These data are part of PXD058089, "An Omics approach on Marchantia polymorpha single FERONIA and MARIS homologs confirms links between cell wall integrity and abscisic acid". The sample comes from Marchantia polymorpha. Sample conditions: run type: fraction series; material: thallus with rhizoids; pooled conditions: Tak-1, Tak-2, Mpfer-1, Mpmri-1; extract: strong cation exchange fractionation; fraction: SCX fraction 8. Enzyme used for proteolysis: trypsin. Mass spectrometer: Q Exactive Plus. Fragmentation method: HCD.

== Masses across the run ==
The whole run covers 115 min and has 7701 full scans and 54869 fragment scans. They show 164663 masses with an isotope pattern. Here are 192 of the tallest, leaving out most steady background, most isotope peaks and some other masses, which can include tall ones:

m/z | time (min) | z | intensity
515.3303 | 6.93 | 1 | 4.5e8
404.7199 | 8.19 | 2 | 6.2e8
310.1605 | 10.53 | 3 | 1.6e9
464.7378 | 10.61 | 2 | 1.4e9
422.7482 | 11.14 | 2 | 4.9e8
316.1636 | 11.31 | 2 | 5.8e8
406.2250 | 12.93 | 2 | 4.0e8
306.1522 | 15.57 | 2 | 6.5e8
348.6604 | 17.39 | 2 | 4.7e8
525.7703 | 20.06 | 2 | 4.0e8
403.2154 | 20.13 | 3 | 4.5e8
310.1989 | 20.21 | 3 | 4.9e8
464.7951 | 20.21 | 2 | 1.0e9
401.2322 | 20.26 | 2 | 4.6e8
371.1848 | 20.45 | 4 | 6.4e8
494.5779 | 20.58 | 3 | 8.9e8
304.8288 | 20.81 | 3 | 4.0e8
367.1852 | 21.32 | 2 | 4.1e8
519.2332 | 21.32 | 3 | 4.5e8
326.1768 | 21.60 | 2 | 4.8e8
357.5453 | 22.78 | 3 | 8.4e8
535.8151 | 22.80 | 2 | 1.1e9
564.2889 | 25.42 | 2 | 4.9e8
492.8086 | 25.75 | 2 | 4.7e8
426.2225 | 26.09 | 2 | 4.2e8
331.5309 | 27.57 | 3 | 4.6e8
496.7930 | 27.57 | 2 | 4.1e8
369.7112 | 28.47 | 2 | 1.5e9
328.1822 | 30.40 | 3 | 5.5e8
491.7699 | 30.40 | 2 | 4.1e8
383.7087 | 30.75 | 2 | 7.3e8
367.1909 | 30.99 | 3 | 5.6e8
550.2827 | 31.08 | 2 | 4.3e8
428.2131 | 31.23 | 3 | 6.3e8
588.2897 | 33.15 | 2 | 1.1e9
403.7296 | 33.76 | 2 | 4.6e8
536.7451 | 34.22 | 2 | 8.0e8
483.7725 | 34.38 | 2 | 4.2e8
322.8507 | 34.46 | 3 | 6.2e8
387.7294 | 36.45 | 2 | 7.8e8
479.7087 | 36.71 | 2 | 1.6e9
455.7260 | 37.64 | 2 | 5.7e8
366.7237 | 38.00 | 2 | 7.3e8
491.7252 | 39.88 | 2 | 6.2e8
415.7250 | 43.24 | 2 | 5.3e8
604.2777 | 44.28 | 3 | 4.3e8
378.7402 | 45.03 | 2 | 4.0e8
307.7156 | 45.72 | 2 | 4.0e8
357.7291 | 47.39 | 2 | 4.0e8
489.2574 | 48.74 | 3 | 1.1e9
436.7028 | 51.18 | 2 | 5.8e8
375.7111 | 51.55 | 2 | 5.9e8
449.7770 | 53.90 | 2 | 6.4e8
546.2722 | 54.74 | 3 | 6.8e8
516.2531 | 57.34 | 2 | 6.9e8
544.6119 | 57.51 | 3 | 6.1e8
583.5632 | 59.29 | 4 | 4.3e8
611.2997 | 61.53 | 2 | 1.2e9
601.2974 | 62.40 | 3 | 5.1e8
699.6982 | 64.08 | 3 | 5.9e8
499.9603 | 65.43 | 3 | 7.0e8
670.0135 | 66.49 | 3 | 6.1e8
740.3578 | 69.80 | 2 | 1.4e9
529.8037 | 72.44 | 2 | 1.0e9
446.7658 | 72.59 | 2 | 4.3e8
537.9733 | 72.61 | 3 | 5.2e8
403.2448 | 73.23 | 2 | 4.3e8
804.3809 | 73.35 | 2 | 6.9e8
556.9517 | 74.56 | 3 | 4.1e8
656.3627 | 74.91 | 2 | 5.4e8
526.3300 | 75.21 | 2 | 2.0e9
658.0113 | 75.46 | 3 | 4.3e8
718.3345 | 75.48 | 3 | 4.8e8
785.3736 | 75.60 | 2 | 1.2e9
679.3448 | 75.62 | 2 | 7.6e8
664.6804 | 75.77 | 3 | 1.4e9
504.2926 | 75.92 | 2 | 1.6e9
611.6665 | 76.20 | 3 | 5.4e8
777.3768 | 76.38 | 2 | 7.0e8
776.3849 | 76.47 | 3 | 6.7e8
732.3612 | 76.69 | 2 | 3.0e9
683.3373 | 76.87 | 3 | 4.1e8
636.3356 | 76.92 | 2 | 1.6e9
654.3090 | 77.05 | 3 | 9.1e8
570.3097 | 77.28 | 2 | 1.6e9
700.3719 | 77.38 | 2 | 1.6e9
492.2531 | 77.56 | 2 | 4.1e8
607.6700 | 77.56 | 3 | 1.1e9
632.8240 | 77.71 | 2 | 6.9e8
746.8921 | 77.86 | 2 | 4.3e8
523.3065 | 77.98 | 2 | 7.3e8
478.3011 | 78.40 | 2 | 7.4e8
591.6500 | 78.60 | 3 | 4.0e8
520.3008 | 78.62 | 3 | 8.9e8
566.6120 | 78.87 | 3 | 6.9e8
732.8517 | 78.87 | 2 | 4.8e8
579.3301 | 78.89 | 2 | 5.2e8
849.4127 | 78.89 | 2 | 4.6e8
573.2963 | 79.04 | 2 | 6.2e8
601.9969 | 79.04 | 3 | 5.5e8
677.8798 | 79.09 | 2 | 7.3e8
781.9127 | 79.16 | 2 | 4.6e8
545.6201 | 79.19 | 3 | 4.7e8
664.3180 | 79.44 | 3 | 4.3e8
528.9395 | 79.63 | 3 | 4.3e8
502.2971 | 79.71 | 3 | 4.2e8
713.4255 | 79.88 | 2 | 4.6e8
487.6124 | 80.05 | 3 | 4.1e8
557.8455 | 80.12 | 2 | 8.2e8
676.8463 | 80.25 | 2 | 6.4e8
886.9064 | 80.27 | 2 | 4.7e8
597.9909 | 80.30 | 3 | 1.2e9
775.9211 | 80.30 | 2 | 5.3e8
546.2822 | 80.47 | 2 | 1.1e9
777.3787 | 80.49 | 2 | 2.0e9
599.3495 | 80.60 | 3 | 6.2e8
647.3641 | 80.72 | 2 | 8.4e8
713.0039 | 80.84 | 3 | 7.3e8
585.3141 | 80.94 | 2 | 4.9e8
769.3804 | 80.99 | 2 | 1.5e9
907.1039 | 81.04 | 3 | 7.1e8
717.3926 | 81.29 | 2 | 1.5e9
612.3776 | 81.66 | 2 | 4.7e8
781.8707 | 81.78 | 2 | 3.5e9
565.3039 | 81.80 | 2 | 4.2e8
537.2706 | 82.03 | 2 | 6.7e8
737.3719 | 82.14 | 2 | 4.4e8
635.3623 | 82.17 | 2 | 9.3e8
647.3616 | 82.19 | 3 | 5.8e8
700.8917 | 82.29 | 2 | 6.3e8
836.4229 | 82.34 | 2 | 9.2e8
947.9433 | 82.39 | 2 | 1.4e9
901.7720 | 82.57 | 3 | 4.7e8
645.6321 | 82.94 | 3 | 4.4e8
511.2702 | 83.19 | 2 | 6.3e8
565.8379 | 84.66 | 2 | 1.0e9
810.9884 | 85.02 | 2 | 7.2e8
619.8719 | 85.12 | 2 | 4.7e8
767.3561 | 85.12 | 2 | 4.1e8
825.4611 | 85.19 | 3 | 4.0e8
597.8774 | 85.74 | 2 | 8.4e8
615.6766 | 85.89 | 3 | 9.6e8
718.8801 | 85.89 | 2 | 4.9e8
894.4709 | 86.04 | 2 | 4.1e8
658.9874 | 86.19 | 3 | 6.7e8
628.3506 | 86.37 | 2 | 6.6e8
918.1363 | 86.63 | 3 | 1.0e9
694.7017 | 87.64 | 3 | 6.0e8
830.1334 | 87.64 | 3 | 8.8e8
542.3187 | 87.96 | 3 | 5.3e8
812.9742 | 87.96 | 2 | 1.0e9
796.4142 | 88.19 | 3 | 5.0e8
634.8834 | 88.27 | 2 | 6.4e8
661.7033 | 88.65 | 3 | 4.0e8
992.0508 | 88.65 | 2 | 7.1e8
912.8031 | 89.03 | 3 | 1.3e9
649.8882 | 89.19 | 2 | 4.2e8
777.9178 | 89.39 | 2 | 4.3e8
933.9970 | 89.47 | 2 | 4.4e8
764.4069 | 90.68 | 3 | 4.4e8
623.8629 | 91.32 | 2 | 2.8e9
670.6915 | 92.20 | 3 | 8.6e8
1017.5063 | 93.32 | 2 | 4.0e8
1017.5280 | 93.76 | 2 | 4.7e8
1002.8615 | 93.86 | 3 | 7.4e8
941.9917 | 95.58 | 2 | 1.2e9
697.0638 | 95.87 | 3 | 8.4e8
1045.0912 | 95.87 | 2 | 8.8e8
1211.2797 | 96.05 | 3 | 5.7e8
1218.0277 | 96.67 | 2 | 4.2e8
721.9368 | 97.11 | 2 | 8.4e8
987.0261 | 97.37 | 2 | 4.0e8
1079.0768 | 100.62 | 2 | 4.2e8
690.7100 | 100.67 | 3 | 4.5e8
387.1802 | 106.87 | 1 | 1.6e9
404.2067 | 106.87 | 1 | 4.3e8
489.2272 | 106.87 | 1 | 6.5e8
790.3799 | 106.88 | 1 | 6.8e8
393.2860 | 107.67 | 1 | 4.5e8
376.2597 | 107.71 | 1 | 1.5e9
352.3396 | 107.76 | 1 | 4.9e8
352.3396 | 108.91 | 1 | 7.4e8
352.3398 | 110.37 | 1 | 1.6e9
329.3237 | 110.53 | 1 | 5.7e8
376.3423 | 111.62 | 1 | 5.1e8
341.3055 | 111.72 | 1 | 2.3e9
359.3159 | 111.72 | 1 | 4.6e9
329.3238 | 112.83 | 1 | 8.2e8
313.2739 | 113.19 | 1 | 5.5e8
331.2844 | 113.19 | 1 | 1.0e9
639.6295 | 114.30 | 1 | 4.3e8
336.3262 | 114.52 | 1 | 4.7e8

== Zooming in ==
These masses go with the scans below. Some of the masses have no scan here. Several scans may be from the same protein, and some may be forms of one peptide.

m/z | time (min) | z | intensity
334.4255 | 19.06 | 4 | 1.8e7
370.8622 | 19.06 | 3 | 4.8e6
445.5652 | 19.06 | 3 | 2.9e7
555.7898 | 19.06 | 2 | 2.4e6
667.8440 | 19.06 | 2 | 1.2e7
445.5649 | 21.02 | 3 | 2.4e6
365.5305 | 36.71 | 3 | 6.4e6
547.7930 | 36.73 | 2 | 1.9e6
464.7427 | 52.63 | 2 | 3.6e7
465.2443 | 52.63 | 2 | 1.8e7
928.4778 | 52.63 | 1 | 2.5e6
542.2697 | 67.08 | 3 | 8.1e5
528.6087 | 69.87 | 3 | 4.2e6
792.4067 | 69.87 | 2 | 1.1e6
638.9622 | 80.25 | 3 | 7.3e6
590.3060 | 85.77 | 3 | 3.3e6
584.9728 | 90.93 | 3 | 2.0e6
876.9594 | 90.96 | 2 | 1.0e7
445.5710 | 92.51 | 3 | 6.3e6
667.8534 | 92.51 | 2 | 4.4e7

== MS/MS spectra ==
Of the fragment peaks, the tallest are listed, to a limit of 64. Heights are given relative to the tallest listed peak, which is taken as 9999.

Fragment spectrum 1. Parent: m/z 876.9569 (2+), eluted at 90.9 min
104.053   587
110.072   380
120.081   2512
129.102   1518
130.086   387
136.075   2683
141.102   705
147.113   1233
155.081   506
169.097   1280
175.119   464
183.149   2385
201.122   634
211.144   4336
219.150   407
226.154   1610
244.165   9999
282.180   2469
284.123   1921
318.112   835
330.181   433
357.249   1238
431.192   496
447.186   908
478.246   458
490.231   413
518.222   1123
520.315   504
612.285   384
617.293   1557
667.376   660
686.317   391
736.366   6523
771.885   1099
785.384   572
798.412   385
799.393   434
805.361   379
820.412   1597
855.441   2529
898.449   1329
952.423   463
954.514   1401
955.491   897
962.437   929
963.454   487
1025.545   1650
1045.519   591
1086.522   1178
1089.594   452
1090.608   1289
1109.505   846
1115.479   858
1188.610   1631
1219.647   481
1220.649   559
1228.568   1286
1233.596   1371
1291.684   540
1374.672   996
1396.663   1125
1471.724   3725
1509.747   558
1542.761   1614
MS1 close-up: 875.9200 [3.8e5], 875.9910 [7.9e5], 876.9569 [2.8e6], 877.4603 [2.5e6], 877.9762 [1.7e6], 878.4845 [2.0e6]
Assigned peaks: y1 147.113, y2 244.165, y3 357.249, y4 520.315, y5 667.376, y7 855.441, y8 954.514, y9 1025.545, y10 1188.610, y12 1374.672, y13 1471.724, y13^2 736.366, y14 1542.761, y14^2 771.885, y15^2 820.412, b2 211.144, b3 282.180, b8 799.393, b10 955.491, b11 1086.522, b12 1233.596, b13 1396.663, b14 1509.747, y1-H2O 129.102, y1-NH3 130.086, y2-H2O 226.154, a2 183.149, PA-CO internal 141.102, PG internal 155.081, PA internal 169.097, PGE internal 284.123, PGEY internal 447.186, PGEYA internal 518.222, PGEYAV internal 617.293, M immonium 104.053, F immonium 120.081, Y immonium 136.075
Proposed peptides:
* LPAPGEYAVGMFYLPK, probability 0.99
Source protein: glutamate synthase (NADH) (Mp_1g25420, A0AAF6AU64)

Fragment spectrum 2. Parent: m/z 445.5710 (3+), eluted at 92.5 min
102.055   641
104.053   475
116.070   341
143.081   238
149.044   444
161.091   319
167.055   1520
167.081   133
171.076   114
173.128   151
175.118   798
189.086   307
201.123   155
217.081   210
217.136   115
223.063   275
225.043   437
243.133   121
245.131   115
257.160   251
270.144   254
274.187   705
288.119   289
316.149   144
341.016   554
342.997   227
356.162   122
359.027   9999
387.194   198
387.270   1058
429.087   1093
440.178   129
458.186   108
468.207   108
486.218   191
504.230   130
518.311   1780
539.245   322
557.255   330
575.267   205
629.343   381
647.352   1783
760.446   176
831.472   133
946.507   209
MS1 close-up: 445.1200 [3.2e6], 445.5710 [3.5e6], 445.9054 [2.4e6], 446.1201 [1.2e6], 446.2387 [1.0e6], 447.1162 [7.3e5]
Assigned peaks: y1 175.118, y2 274.187, y3 387.270, y4 518.311, y5 647.352, y7 831.472, y8 946.507, b2 189.086, b5 504.230, b6 575.267, y2-NH3 257.160, y5-H2O 629.343, b2-H2O 171.076, b3-H2O 270.144, b5-H2O 486.218, b6-H2O 557.255, a2 161.091, TDA internal 288.119, VTD internal 316.149, E immonium 102.055, M immonium 104.053
Proposed peptides:
* STVTDALEMLVR, probability 0.99
Source protein: glutamate synthase (NADH) (Mp_1g25420, A0AAF6AU64)

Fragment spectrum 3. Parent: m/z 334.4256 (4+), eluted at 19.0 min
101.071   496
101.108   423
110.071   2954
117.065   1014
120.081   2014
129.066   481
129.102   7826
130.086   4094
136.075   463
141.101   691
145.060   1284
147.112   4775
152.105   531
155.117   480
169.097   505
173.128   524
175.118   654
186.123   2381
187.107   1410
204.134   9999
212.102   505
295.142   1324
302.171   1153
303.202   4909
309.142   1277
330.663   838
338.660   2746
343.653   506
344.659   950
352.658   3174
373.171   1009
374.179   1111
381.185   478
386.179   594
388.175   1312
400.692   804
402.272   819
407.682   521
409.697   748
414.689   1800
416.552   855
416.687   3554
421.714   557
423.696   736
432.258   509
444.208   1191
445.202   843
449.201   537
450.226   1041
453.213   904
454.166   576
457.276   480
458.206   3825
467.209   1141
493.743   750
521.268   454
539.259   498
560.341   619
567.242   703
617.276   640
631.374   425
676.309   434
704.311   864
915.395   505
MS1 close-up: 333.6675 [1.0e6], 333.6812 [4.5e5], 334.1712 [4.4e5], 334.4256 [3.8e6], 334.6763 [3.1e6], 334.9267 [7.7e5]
Assigned peaks: y1 147.112, y2 204.134, y3 303.202, y3^2 152.105, y5 560.341, b5 617.276, b5^2 309.142, b6 704.311, b6^2 352.658, b7^2 388.175, y1-H2O 129.102, y1-NH3 130.086, y2-H2O 186.123, y2-NH3 187.107, b6-H2O^2 343.653, a6 676.309, Q immonium 101.071, K immonium 101.108, F immonium 120.081
Proposed peptides:
* (-17.03)-QFDSRSARTVGK, probability 0.99
Source protein: J domain-containing protein (AXG93_2528s1520, A0A176WR65)

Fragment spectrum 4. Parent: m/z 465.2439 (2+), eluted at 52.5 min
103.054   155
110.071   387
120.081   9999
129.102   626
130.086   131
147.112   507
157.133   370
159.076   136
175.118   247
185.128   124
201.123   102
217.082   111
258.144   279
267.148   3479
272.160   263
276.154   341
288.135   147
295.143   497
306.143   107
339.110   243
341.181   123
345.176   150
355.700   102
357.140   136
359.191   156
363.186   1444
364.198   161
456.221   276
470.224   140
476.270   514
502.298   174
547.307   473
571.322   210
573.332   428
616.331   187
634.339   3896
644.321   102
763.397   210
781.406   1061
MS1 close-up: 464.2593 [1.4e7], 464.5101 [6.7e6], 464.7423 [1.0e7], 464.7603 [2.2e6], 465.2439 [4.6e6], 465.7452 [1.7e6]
Assigned peaks: y1 147.112, y2 276.154, y3 363.186, y4 476.270, y5 547.307, y6 634.339, y7 781.406, b2 295.143, y1-H2O 129.102, y1-NH3 130.086, y2-H2O 258.144, y3-H2O 345.176, y6-H2O 616.331, y7-H2O 763.397, a2 267.148, AI-CO internal 157.133, SA internal 159.076, AI internal 185.128, IS internal 201.123, SE internal 217.082, SAI internal 272.160, FSA-H2O internal 288.135, FSA internal 306.143, SAIS internal 359.191, F immonium 120.081
Proposed peptides:
* FFSAISEK with an M+1 precursor, probability 0.99
Source protein: glutamate synthase (NADH) (Mp_1g25420, A0AAF6AU64)

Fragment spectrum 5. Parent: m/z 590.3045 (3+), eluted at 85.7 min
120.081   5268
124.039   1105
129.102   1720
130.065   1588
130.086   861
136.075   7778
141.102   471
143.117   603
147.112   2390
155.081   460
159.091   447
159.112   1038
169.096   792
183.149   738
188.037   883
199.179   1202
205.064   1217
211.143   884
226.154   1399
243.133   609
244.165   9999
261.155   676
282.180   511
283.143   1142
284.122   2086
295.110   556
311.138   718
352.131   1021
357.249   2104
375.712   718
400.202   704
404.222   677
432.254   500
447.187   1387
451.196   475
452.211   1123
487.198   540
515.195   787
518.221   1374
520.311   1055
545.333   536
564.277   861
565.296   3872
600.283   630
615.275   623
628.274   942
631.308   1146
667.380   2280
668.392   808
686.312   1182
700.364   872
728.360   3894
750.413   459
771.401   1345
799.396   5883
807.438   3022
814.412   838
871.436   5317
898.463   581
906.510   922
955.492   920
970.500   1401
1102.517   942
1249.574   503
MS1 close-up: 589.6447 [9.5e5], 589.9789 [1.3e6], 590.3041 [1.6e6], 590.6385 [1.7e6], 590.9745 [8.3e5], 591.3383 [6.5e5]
Relative to scan 1, the neutral mass is about 15.99 Da heavier. Shared peaks include that scan's b3, b8, b10, y1, y2, y3, y4 and y5. Moved by the same mass: that scan's b11 to 1102.517, y7 to 871.436, y8 to 970.500.
Assigned peaks: y1 147.112, y2 244.165, y3 357.249, y4 520.311, y5 667.380, y6 814.412, y7 871.436, y8 970.500, b2 211.143, b3 282.180, b6 565.296, b7 728.360, b8 799.396, b9 898.463, b10 955.492, b11 1102.517, y1-H2O 129.102, y1-NH3 130.086, y2-H2O 226.154, y6-CH4SO 750.413, y7-CH4SO 807.438, y8-CH4SO 906.510, a2 183.149, a7 700.364, a8 771.401, PA-CO internal 141.102, PG internal 155.081, PA internal 169.096, GM(+15.99) internal 205.064, FY-CO internal 283.143, PGE internal 284.122, M(+15.99)F internal 295.110, FY internal 311.138, GM(+15.99)F internal 352.131, PGEY internal 447.187, PAPGE internal 452.211, GM(+15.99)FY internal 515.195, PGEYA internal 518.221, PAPGEY internal 615.275, F immonium 120.081, Y immonium 136.075
Proposed peptides:
* LPAPGEYAVGM(+15.99)FYLPK, probability 0.99
Source protein: glutamate synthase (NADH) (Mp_1g25420, A0AAF6AU64)

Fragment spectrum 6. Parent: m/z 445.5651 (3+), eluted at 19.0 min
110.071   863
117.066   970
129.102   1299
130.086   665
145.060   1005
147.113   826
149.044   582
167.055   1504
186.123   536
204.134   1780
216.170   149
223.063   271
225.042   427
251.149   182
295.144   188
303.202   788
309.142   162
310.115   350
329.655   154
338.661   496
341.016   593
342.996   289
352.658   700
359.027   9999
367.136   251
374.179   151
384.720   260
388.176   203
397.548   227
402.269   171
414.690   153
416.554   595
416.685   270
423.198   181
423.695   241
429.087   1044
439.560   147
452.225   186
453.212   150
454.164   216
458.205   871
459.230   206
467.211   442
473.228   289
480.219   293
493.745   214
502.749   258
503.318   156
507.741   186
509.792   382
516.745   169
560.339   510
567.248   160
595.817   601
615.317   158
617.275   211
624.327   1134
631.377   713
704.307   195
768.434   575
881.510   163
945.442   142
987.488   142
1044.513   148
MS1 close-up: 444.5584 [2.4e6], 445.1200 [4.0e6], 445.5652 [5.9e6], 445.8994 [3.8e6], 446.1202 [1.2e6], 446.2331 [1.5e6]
The same neutral mass as scan 3, in a different charge state and at about the same time. Recurring here: that scan's b5, b5^2, b6, b6^2, b7^2, y1, y2 and y3.
Assigned peaks: y1 147.113, y2 204.134, y3 303.202, y6 631.377, b5 617.275, b5^2 309.142, b6 704.307, b6^2 352.658, b7^2 388.176, b9^2 516.745, y1-H2O 129.102, y1-NH3 130.086, y2-H2O 186.123, b9-H2O^2 507.741, prec-H2O^3 439.560
Proposed peptides:
* (-17.03)-QFDSRSARTVGK, probability 0.95
Source protein: J domain-containing protein (AXG93_2528s1520, A0A176WR65)

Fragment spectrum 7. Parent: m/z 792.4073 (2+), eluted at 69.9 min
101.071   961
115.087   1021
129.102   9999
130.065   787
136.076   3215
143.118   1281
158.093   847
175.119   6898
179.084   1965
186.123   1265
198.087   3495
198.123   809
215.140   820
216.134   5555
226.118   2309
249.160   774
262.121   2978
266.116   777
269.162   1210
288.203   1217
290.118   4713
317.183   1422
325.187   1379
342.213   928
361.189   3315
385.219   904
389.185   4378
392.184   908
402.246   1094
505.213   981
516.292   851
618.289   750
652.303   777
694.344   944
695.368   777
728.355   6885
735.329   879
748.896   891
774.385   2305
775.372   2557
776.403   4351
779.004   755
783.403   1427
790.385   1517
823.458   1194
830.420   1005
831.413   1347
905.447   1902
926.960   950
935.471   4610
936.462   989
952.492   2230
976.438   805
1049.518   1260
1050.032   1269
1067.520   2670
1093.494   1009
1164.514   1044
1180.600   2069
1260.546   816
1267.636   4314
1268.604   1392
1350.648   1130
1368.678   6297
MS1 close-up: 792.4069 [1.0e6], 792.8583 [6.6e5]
Assigned peaks: y1 175.119, y2 288.203, y7 952.492, y8 1067.520, y9 1180.600, y10 1267.636, y11 1368.678, y12^2 748.896, b2 216.134, b3 317.183, y1-NH3 158.093, y7-NH3 935.471, y8-H2O 1049.518, b2-H2O 198.123, prec-H2O^2 783.403, Q immonium 101.071, Y immonium 136.076
Proposed peptides:
* SKTSLDEQMYLLR, probability 0.99
Source protein: glutamate synthase (NADH) (Mp_1g25420, A0AAF6AU64)

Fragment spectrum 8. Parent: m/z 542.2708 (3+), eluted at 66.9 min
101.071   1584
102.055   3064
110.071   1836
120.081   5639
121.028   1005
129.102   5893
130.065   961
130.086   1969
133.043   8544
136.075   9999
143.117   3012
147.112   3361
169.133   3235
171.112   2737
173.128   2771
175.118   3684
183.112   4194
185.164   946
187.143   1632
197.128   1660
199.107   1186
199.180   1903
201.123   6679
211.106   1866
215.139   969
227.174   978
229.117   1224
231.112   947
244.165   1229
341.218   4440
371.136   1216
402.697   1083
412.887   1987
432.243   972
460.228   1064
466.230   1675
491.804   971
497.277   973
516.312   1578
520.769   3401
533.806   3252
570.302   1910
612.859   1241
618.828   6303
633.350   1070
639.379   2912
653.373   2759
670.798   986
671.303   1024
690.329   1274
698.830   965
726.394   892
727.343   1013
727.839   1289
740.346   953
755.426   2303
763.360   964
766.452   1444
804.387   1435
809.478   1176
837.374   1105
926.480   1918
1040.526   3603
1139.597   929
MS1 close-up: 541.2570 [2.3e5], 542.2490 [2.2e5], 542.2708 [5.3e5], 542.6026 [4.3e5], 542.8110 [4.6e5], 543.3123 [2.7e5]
Assigned peaks: y1 175.118, y4 516.312, y5 653.373, y6 766.452, y7 926.480, y8 1040.526, y8^2 520.769, y9 1139.597, y9^2 570.302, y10^2 618.828, y10^3 412.887, y11^3 466.230, b2 229.117, y11-NH3^2 690.329, b2-H2O 211.106, b3-H2O 371.136, a1 102.055, a2 201.123, H immonium 110.071, C(cam) immonium 133.043
Proposed peptides:
* EVC(+57.02)PVNC(+57.02)IHLVER, probability 0.99
Source protein: J domain-containing protein (AXG93_2528s1520, A0A176WR65)

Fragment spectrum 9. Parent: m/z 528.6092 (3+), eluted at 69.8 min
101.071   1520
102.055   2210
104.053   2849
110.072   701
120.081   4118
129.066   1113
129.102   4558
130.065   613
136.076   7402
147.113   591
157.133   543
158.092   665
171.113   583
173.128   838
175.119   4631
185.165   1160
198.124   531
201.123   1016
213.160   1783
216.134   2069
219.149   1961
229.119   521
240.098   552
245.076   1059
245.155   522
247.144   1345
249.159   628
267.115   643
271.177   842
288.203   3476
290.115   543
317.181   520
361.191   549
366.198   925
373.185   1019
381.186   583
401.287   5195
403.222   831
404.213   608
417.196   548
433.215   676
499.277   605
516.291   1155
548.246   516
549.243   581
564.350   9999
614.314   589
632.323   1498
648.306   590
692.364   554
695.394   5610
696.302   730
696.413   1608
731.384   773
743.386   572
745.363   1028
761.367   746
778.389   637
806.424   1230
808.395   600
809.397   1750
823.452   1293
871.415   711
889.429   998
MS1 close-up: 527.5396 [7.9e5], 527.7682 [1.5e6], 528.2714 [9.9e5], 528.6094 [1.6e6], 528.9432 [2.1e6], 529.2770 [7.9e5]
The same neutral mass as scan 7, at another charge and at about the same time. The peaks in common include scan 7's b2, b3, y1 and y2.
Assigned peaks: y1 175.119, y2 288.203, y3 401.287, y4 564.350, y5 695.394, y6 823.452, b2 216.134, b3 317.181, b4 404.213, b6 632.323, b7 761.367, b7^2 381.186, b8 889.429, y1-NH3 158.092, y2-NH3 271.177, y6-NH3 806.424, b2-H2O 198.124, b6-H2O 614.314, b8-H2O 871.415, SL-CO internal 173.128, SL internal 201.123, LD internal 229.119, DE internal 245.076, TSLD internal 417.196, Q immonium 101.071, E immonium 102.055, M immonium 104.053, Y immonium 136.076
Proposed peptides:
* SKTSLDEQMYLLR, probability 0.99
Source protein: glutamate synthase (NADH) (Mp_1g25420, A0AAF6AU64)

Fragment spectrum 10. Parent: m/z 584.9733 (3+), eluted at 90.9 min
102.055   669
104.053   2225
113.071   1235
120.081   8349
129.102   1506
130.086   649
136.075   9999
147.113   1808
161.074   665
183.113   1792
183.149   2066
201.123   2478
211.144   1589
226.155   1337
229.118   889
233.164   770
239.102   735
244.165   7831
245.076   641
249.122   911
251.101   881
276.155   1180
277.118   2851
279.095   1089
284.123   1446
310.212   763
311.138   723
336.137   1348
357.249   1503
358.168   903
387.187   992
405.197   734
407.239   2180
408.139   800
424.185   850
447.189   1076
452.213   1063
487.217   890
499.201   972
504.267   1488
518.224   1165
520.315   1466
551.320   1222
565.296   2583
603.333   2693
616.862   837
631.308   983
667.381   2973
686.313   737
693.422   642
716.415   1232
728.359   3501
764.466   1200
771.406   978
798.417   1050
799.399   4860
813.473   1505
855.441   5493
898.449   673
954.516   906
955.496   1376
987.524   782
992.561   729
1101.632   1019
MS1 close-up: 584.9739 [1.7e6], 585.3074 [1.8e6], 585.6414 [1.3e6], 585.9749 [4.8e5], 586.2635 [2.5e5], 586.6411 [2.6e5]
Same neutral mass as scan 1, in a different charge state and at about the same time. Shared peaks include that scan's b10, y1, y2, y3, y4, y5, y7 and y8.
Assigned peaks: y1 147.113, y2 244.165, y3 357.249, y4 520.315, y5 667.381, y6 798.417, y7 855.441, y8 954.516, b2 211.144, b6 565.296, b7 728.359, b8 799.399, b10 955.496, y1-H2O 129.102, y1-NH3 130.086, y2-H2O 226.155, a2 183.149, a8 771.406, PGE internal 284.123, FY internal 311.138, GMF internal 336.137, PGEY internal 447.189, PAPGE internal 452.213, GMFY internal 499.201, PGEYA internal 518.224, E immonium 102.055, M immonium 104.053, F immonium 120.081, Y immonium 136.075
Proposed peptides:
* LPAPGEYAVGMFYLPK, probability 0.99
Source protein: glutamate synthase (NADH) (Mp_1g25420, A0AAF6AU64)
Probably mixed in: EVFEFLSSPIVVEEK (3+), giving b2 229.118, y2 276.155, y3 405.197, y4 504.267, y5 603.333, y6 716.415, y7 813.473

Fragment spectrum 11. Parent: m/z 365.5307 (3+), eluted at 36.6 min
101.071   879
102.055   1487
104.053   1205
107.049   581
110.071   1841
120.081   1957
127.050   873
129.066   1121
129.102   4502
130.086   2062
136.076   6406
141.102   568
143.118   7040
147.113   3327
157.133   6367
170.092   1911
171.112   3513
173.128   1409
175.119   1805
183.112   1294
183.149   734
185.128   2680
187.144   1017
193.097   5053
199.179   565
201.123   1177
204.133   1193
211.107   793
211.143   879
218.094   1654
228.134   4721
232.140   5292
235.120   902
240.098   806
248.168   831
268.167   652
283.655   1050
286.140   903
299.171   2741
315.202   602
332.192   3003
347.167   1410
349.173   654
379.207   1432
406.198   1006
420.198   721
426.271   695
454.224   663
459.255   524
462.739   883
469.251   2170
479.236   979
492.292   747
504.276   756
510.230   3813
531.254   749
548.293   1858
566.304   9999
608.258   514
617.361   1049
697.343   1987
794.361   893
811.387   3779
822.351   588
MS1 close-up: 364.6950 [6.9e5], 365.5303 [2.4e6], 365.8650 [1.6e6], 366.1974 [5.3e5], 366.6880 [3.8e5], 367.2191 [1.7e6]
Assigned peaks: y1 147.113, y2 204.133, y4 332.192, y5 469.251, y6 566.304, y6^2 283.655, y7 697.343, y7^2 349.173, y8 811.387, y8^2 406.198, y9^2 462.739, b2 171.112, y1-H2O 129.102, y1-NH3 130.086, y8-NH3 794.361, y9-NH3^2 454.224, a2 143.118, ALN internal 299.171, PHGAG internal 420.198, M immonium 104.053, H immonium 110.071
Proposed peptides:
* VALNMPHGAGK, probability 0.99
Source protein: glutamate synthase (NADH) (Mp_1g25420, A0AAF6AU64)

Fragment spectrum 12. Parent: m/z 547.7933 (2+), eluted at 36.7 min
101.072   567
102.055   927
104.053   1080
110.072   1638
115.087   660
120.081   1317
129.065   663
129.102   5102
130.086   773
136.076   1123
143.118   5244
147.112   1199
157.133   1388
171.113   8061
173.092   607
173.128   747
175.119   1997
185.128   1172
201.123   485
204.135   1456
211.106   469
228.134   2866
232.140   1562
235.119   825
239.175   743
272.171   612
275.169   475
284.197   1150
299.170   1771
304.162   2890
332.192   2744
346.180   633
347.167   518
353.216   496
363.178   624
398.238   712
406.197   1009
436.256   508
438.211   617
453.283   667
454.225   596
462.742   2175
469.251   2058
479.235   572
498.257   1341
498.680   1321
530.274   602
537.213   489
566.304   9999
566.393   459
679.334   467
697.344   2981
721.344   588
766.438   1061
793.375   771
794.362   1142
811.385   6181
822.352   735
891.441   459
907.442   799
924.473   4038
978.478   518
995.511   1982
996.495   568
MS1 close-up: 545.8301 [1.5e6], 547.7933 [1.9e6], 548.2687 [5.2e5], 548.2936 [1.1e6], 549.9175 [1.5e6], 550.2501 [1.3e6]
Same neutral mass as scan 11, in a different charge state and at about the same time. Shared peaks include scan 11's y2, y4, y5, y6, y7, y8, y8^2 and y9^2.
Assigned peaks: y1 147.112, y2 204.135, y3 275.169, y4 332.192, y5 469.251, y6 566.304, y7 697.344, y8 811.385, y8^2 406.197, y9 924.473, y9^2 462.742, y10 995.511, y10^2 498.257, b2 171.113, b3 284.197, b4 398.238, b9 891.441, y1-H2O 129.102, y1-NH3 130.086, y8-NH3 794.362, y9-NH3 907.442, y9-NH3^2 454.225, y10-NH3 978.478, a2 143.118, GA-CO internal 101.072, GA internal 129.065, AL-CO internal 157.133, AL internal 185.128, LN internal 228.134, PH internal 235.119, ALN internal 299.170, PHGA internal 363.178, M immonium 104.053, H immonium 110.072
Proposed peptides:
* VALNMPHGAGK, probability 0.99
Source protein: glutamate synthase (NADH) (Mp_1g25420, A0AAF6AU64)

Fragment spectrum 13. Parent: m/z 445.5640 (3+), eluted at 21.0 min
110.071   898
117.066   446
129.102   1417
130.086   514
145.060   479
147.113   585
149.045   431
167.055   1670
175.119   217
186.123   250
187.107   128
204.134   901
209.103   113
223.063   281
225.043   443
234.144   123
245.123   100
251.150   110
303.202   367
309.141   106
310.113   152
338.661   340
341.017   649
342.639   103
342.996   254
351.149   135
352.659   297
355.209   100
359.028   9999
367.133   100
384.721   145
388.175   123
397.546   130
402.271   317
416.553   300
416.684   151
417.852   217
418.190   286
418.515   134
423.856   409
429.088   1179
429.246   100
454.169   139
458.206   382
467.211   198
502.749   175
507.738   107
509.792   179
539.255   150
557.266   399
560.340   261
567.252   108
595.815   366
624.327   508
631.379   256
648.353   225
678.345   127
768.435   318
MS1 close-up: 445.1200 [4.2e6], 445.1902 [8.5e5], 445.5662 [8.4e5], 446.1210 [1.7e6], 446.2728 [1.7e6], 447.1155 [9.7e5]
The same neutral mass as scan 3, in a different charge state, but 2 min later. The peaks in common include that scan's b5^2, b6^2, b7^2, y1, y2 and y3.
Assigned peaks: y1 147.113, y2 204.134, y3 303.202, y6 631.379, b5^2 309.141, b6^2 352.659, b7^2 388.175, y1-H2O 129.102, y1-NH3 130.086, y2-H2O 186.123, y2-NH3 187.107, y8-NH3^2 429.246, b9-H2O^2 507.738, b10-H2O^2 557.266
Proposed peptides:
* (-17.03)-QFDSRSARTVGK, probability 0.90
Source protein: J domain-containing protein (AXG93_2528s1520, A0A176WR65)

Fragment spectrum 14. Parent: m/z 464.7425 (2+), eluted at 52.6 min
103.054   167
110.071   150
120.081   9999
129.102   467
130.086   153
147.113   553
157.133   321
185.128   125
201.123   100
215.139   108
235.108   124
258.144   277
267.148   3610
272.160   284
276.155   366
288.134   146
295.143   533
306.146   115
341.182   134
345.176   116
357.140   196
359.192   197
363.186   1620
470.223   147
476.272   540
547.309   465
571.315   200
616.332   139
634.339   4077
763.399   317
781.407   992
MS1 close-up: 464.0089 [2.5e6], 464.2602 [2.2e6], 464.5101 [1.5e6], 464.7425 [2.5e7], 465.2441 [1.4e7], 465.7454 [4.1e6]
Assigned peaks: y1 147.113, y2 276.155, y3 363.186, y4 476.272, y5 547.309, y6 634.339, y7 781.407, b2 295.143, y1-H2O 129.102, y1-NH3 130.086, y2-H2O 258.144, y3-H2O 345.176, y6-H2O 616.332, y7-H2O 763.399, a2 267.148, AI-CO internal 157.133, AI internal 185.128, IS internal 201.123, FS internal 235.108, SAI internal 272.160, FSA-H2O internal 288.134, FSA internal 306.146, SAIS internal 359.192, F immonium 120.081
Proposed peptides:
* FFSAISEK, probability 0.99
Source protein: glutamate synthase (NADH) (Mp_1g25420, A0AAF6AU64)

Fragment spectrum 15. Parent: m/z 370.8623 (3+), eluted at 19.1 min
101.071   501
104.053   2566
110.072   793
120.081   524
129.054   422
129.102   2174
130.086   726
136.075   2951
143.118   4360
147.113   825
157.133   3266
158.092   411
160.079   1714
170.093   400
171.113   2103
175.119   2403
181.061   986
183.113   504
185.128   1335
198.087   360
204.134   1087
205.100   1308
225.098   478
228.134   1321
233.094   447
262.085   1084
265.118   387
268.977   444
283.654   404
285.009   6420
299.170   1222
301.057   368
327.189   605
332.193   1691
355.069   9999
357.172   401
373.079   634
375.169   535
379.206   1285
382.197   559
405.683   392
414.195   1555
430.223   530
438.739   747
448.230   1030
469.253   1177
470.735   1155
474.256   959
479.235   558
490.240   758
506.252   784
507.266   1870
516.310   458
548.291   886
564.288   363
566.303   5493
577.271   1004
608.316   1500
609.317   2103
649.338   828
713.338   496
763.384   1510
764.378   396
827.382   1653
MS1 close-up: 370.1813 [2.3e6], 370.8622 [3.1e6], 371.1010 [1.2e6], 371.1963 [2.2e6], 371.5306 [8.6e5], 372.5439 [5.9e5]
Against scan 12, this peptide measures about 15.99 Da heavier. Recurring here: that scan's b2, y1, y2, y4, y5 and y6. Moved by the same mass, divided by the ion's charge: that scan's y7 to 713.338, y8 to 827.382, y8^2 to 414.195, y9^2 to 470.735, y10^2 to 506.252.
Assigned peaks: y1 147.113, y2 204.134, y4 332.193, y5 469.253, y6 566.303, y6^2 283.654, y7 713.338, y7^2 357.172, y8 827.382, y8^2 414.195, y9^2 470.735, y10^2 506.252, b2 171.113, y1-H2O 129.102, y1-NH3 130.086, y7-CH4SO 649.338, y8-CH4SO 763.384, y8-CH4SO^2 382.197, y8-NH3^2 405.683, y9-CH4SO^2 438.739, y10-CH4SO^2 474.256, a2 143.118, ALN internal 299.170, LNM(+15.99) internal 375.169, M immonium 104.053, H immonium 110.072
Proposed peptides:
* VALNM(+15.99)PHGAGK, probability 0.99
Source protein: glutamate synthase (NADH) (Mp_1g25420, A0AAF6AU64)

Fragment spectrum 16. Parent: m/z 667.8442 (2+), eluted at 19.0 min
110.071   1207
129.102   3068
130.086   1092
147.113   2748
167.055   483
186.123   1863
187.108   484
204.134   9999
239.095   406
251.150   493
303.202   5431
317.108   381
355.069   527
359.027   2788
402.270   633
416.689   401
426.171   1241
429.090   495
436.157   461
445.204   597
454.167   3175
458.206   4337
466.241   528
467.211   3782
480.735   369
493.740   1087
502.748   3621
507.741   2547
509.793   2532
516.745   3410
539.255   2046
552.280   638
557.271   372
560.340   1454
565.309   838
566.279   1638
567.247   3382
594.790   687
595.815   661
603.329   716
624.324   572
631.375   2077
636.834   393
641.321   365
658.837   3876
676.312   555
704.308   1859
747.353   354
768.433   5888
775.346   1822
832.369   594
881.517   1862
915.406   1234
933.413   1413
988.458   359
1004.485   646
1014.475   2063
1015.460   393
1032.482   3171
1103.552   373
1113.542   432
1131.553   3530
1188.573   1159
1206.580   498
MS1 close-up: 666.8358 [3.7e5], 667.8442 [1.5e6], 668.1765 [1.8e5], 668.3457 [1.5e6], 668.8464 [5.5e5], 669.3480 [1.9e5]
The same neutral mass as scan 6, at another charge and at about the same time. Shared peaks include that scan's b9^2, y1, y2 and y3.
Assigned peaks: y1 147.113, y2 204.134, y3 303.202, b9 1032.482, b9^2 516.745, b10 1131.553, b10^2 566.279, b11 1188.573, b11^2 594.790, y1-H2O 129.102, y1-NH3 130.086, y2-H2O 186.123, y2-NH3 187.108, b9-H2O 1014.475, b9-NH3 1015.460, b9-H2O^2 507.741, b10-H2O 1113.542, b10-H2O^2 557.271, a9 1004.485, a10 1103.552, prec-H2O^2 658.837
Proposed peptides:
* (-17.03)-QFDSRSARTVGK, probability 0.90
Source protein: J domain-containing protein (AXG93_2528s1520, A0A176WR65)

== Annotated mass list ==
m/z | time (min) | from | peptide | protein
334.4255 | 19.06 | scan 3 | (-17.03)-QFDSRSARTVGK | J domain-containing protein (A0A176WR65)
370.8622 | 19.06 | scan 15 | VALNM(+15.99)PHGAGK | glutamate synthase (NADH) (A0AAF6AU64)
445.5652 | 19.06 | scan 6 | (-17.03)-QFDSRSARTVGK | J domain-containing protein (A0A176WR65)
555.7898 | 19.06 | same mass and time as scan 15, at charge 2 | VALNM(+15.99)PHGAGK | glutamate synthase (NADH) (A0AAF6AU64)
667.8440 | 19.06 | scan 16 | (-17.03)-QFDSRSARTVGK | J domain-containing protein (A0A176WR65)
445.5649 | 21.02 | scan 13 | (-17.03)-QFDSRSARTVGK | J domain-containing protein (A0A176WR65)
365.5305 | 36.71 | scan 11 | VALNMPHGAGK | glutamate synthase (NADH) (A0AAF6AU64)
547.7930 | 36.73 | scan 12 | VALNMPHGAGK | glutamate synthase (NADH) (A0AAF6AU64)
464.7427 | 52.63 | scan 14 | FFSAISEK | glutamate synthase (NADH) (A0AAF6AU64)
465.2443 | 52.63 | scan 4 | FFSAISEK with an M+1 precursor | glutamate synthase (NADH) (A0AAF6AU64)
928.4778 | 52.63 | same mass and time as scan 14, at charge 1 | FFSAISEK | glutamate synthase (NADH) (A0AAF6AU64)
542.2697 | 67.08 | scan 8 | EVC(+57.02)PVNC(+57.02)IHLVER | J domain-containing protein (A0A176WR65)
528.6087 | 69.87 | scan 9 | SKTSLDEQMYLLR | glutamate synthase (NADH) (A0AAF6AU64)
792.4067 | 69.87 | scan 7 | SKTSLDEQMYLLR | glutamate synthase (NADH) (A0AAF6AU64)
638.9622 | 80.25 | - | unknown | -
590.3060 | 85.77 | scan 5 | LPAPGEYAVGM(+15.99)FYLPK | glutamate synthase (NADH) (A0AAF6AU64)
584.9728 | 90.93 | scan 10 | LPAPGEYAVGMFYLPK | glutamate synthase (NADH) (A0AAF6AU64)
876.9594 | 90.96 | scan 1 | LPAPGEYAVGMFYLPK | glutamate synthase (NADH) (A0AAF6AU64)
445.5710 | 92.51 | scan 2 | STVTDALEMLVR | glutamate synthase (NADH) (A0AAF6AU64)
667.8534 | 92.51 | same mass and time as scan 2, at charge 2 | STVTDALEMLVR | glutamate synthase (NADH) (A0AAF6AU64)

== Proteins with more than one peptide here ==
- Scans 1, 2, 4, 5, 7, 9, 10, 11, 12, 14 and 15: 5 peptides of glutamate synthase (NADH) (Mp_1g25420, A0AAF6AU64). These scans cover residues 155-166, 193-200, 206-221, 279-291 and 300-310 of its 2331 residues.
- Scans 3, 6, 8, 13 and 16: 2 peptides of J domain-containing protein (AXG93_2528s1520, A0A176WR65). These scans cover residues 37-48 and 351-363 of its 622 residues.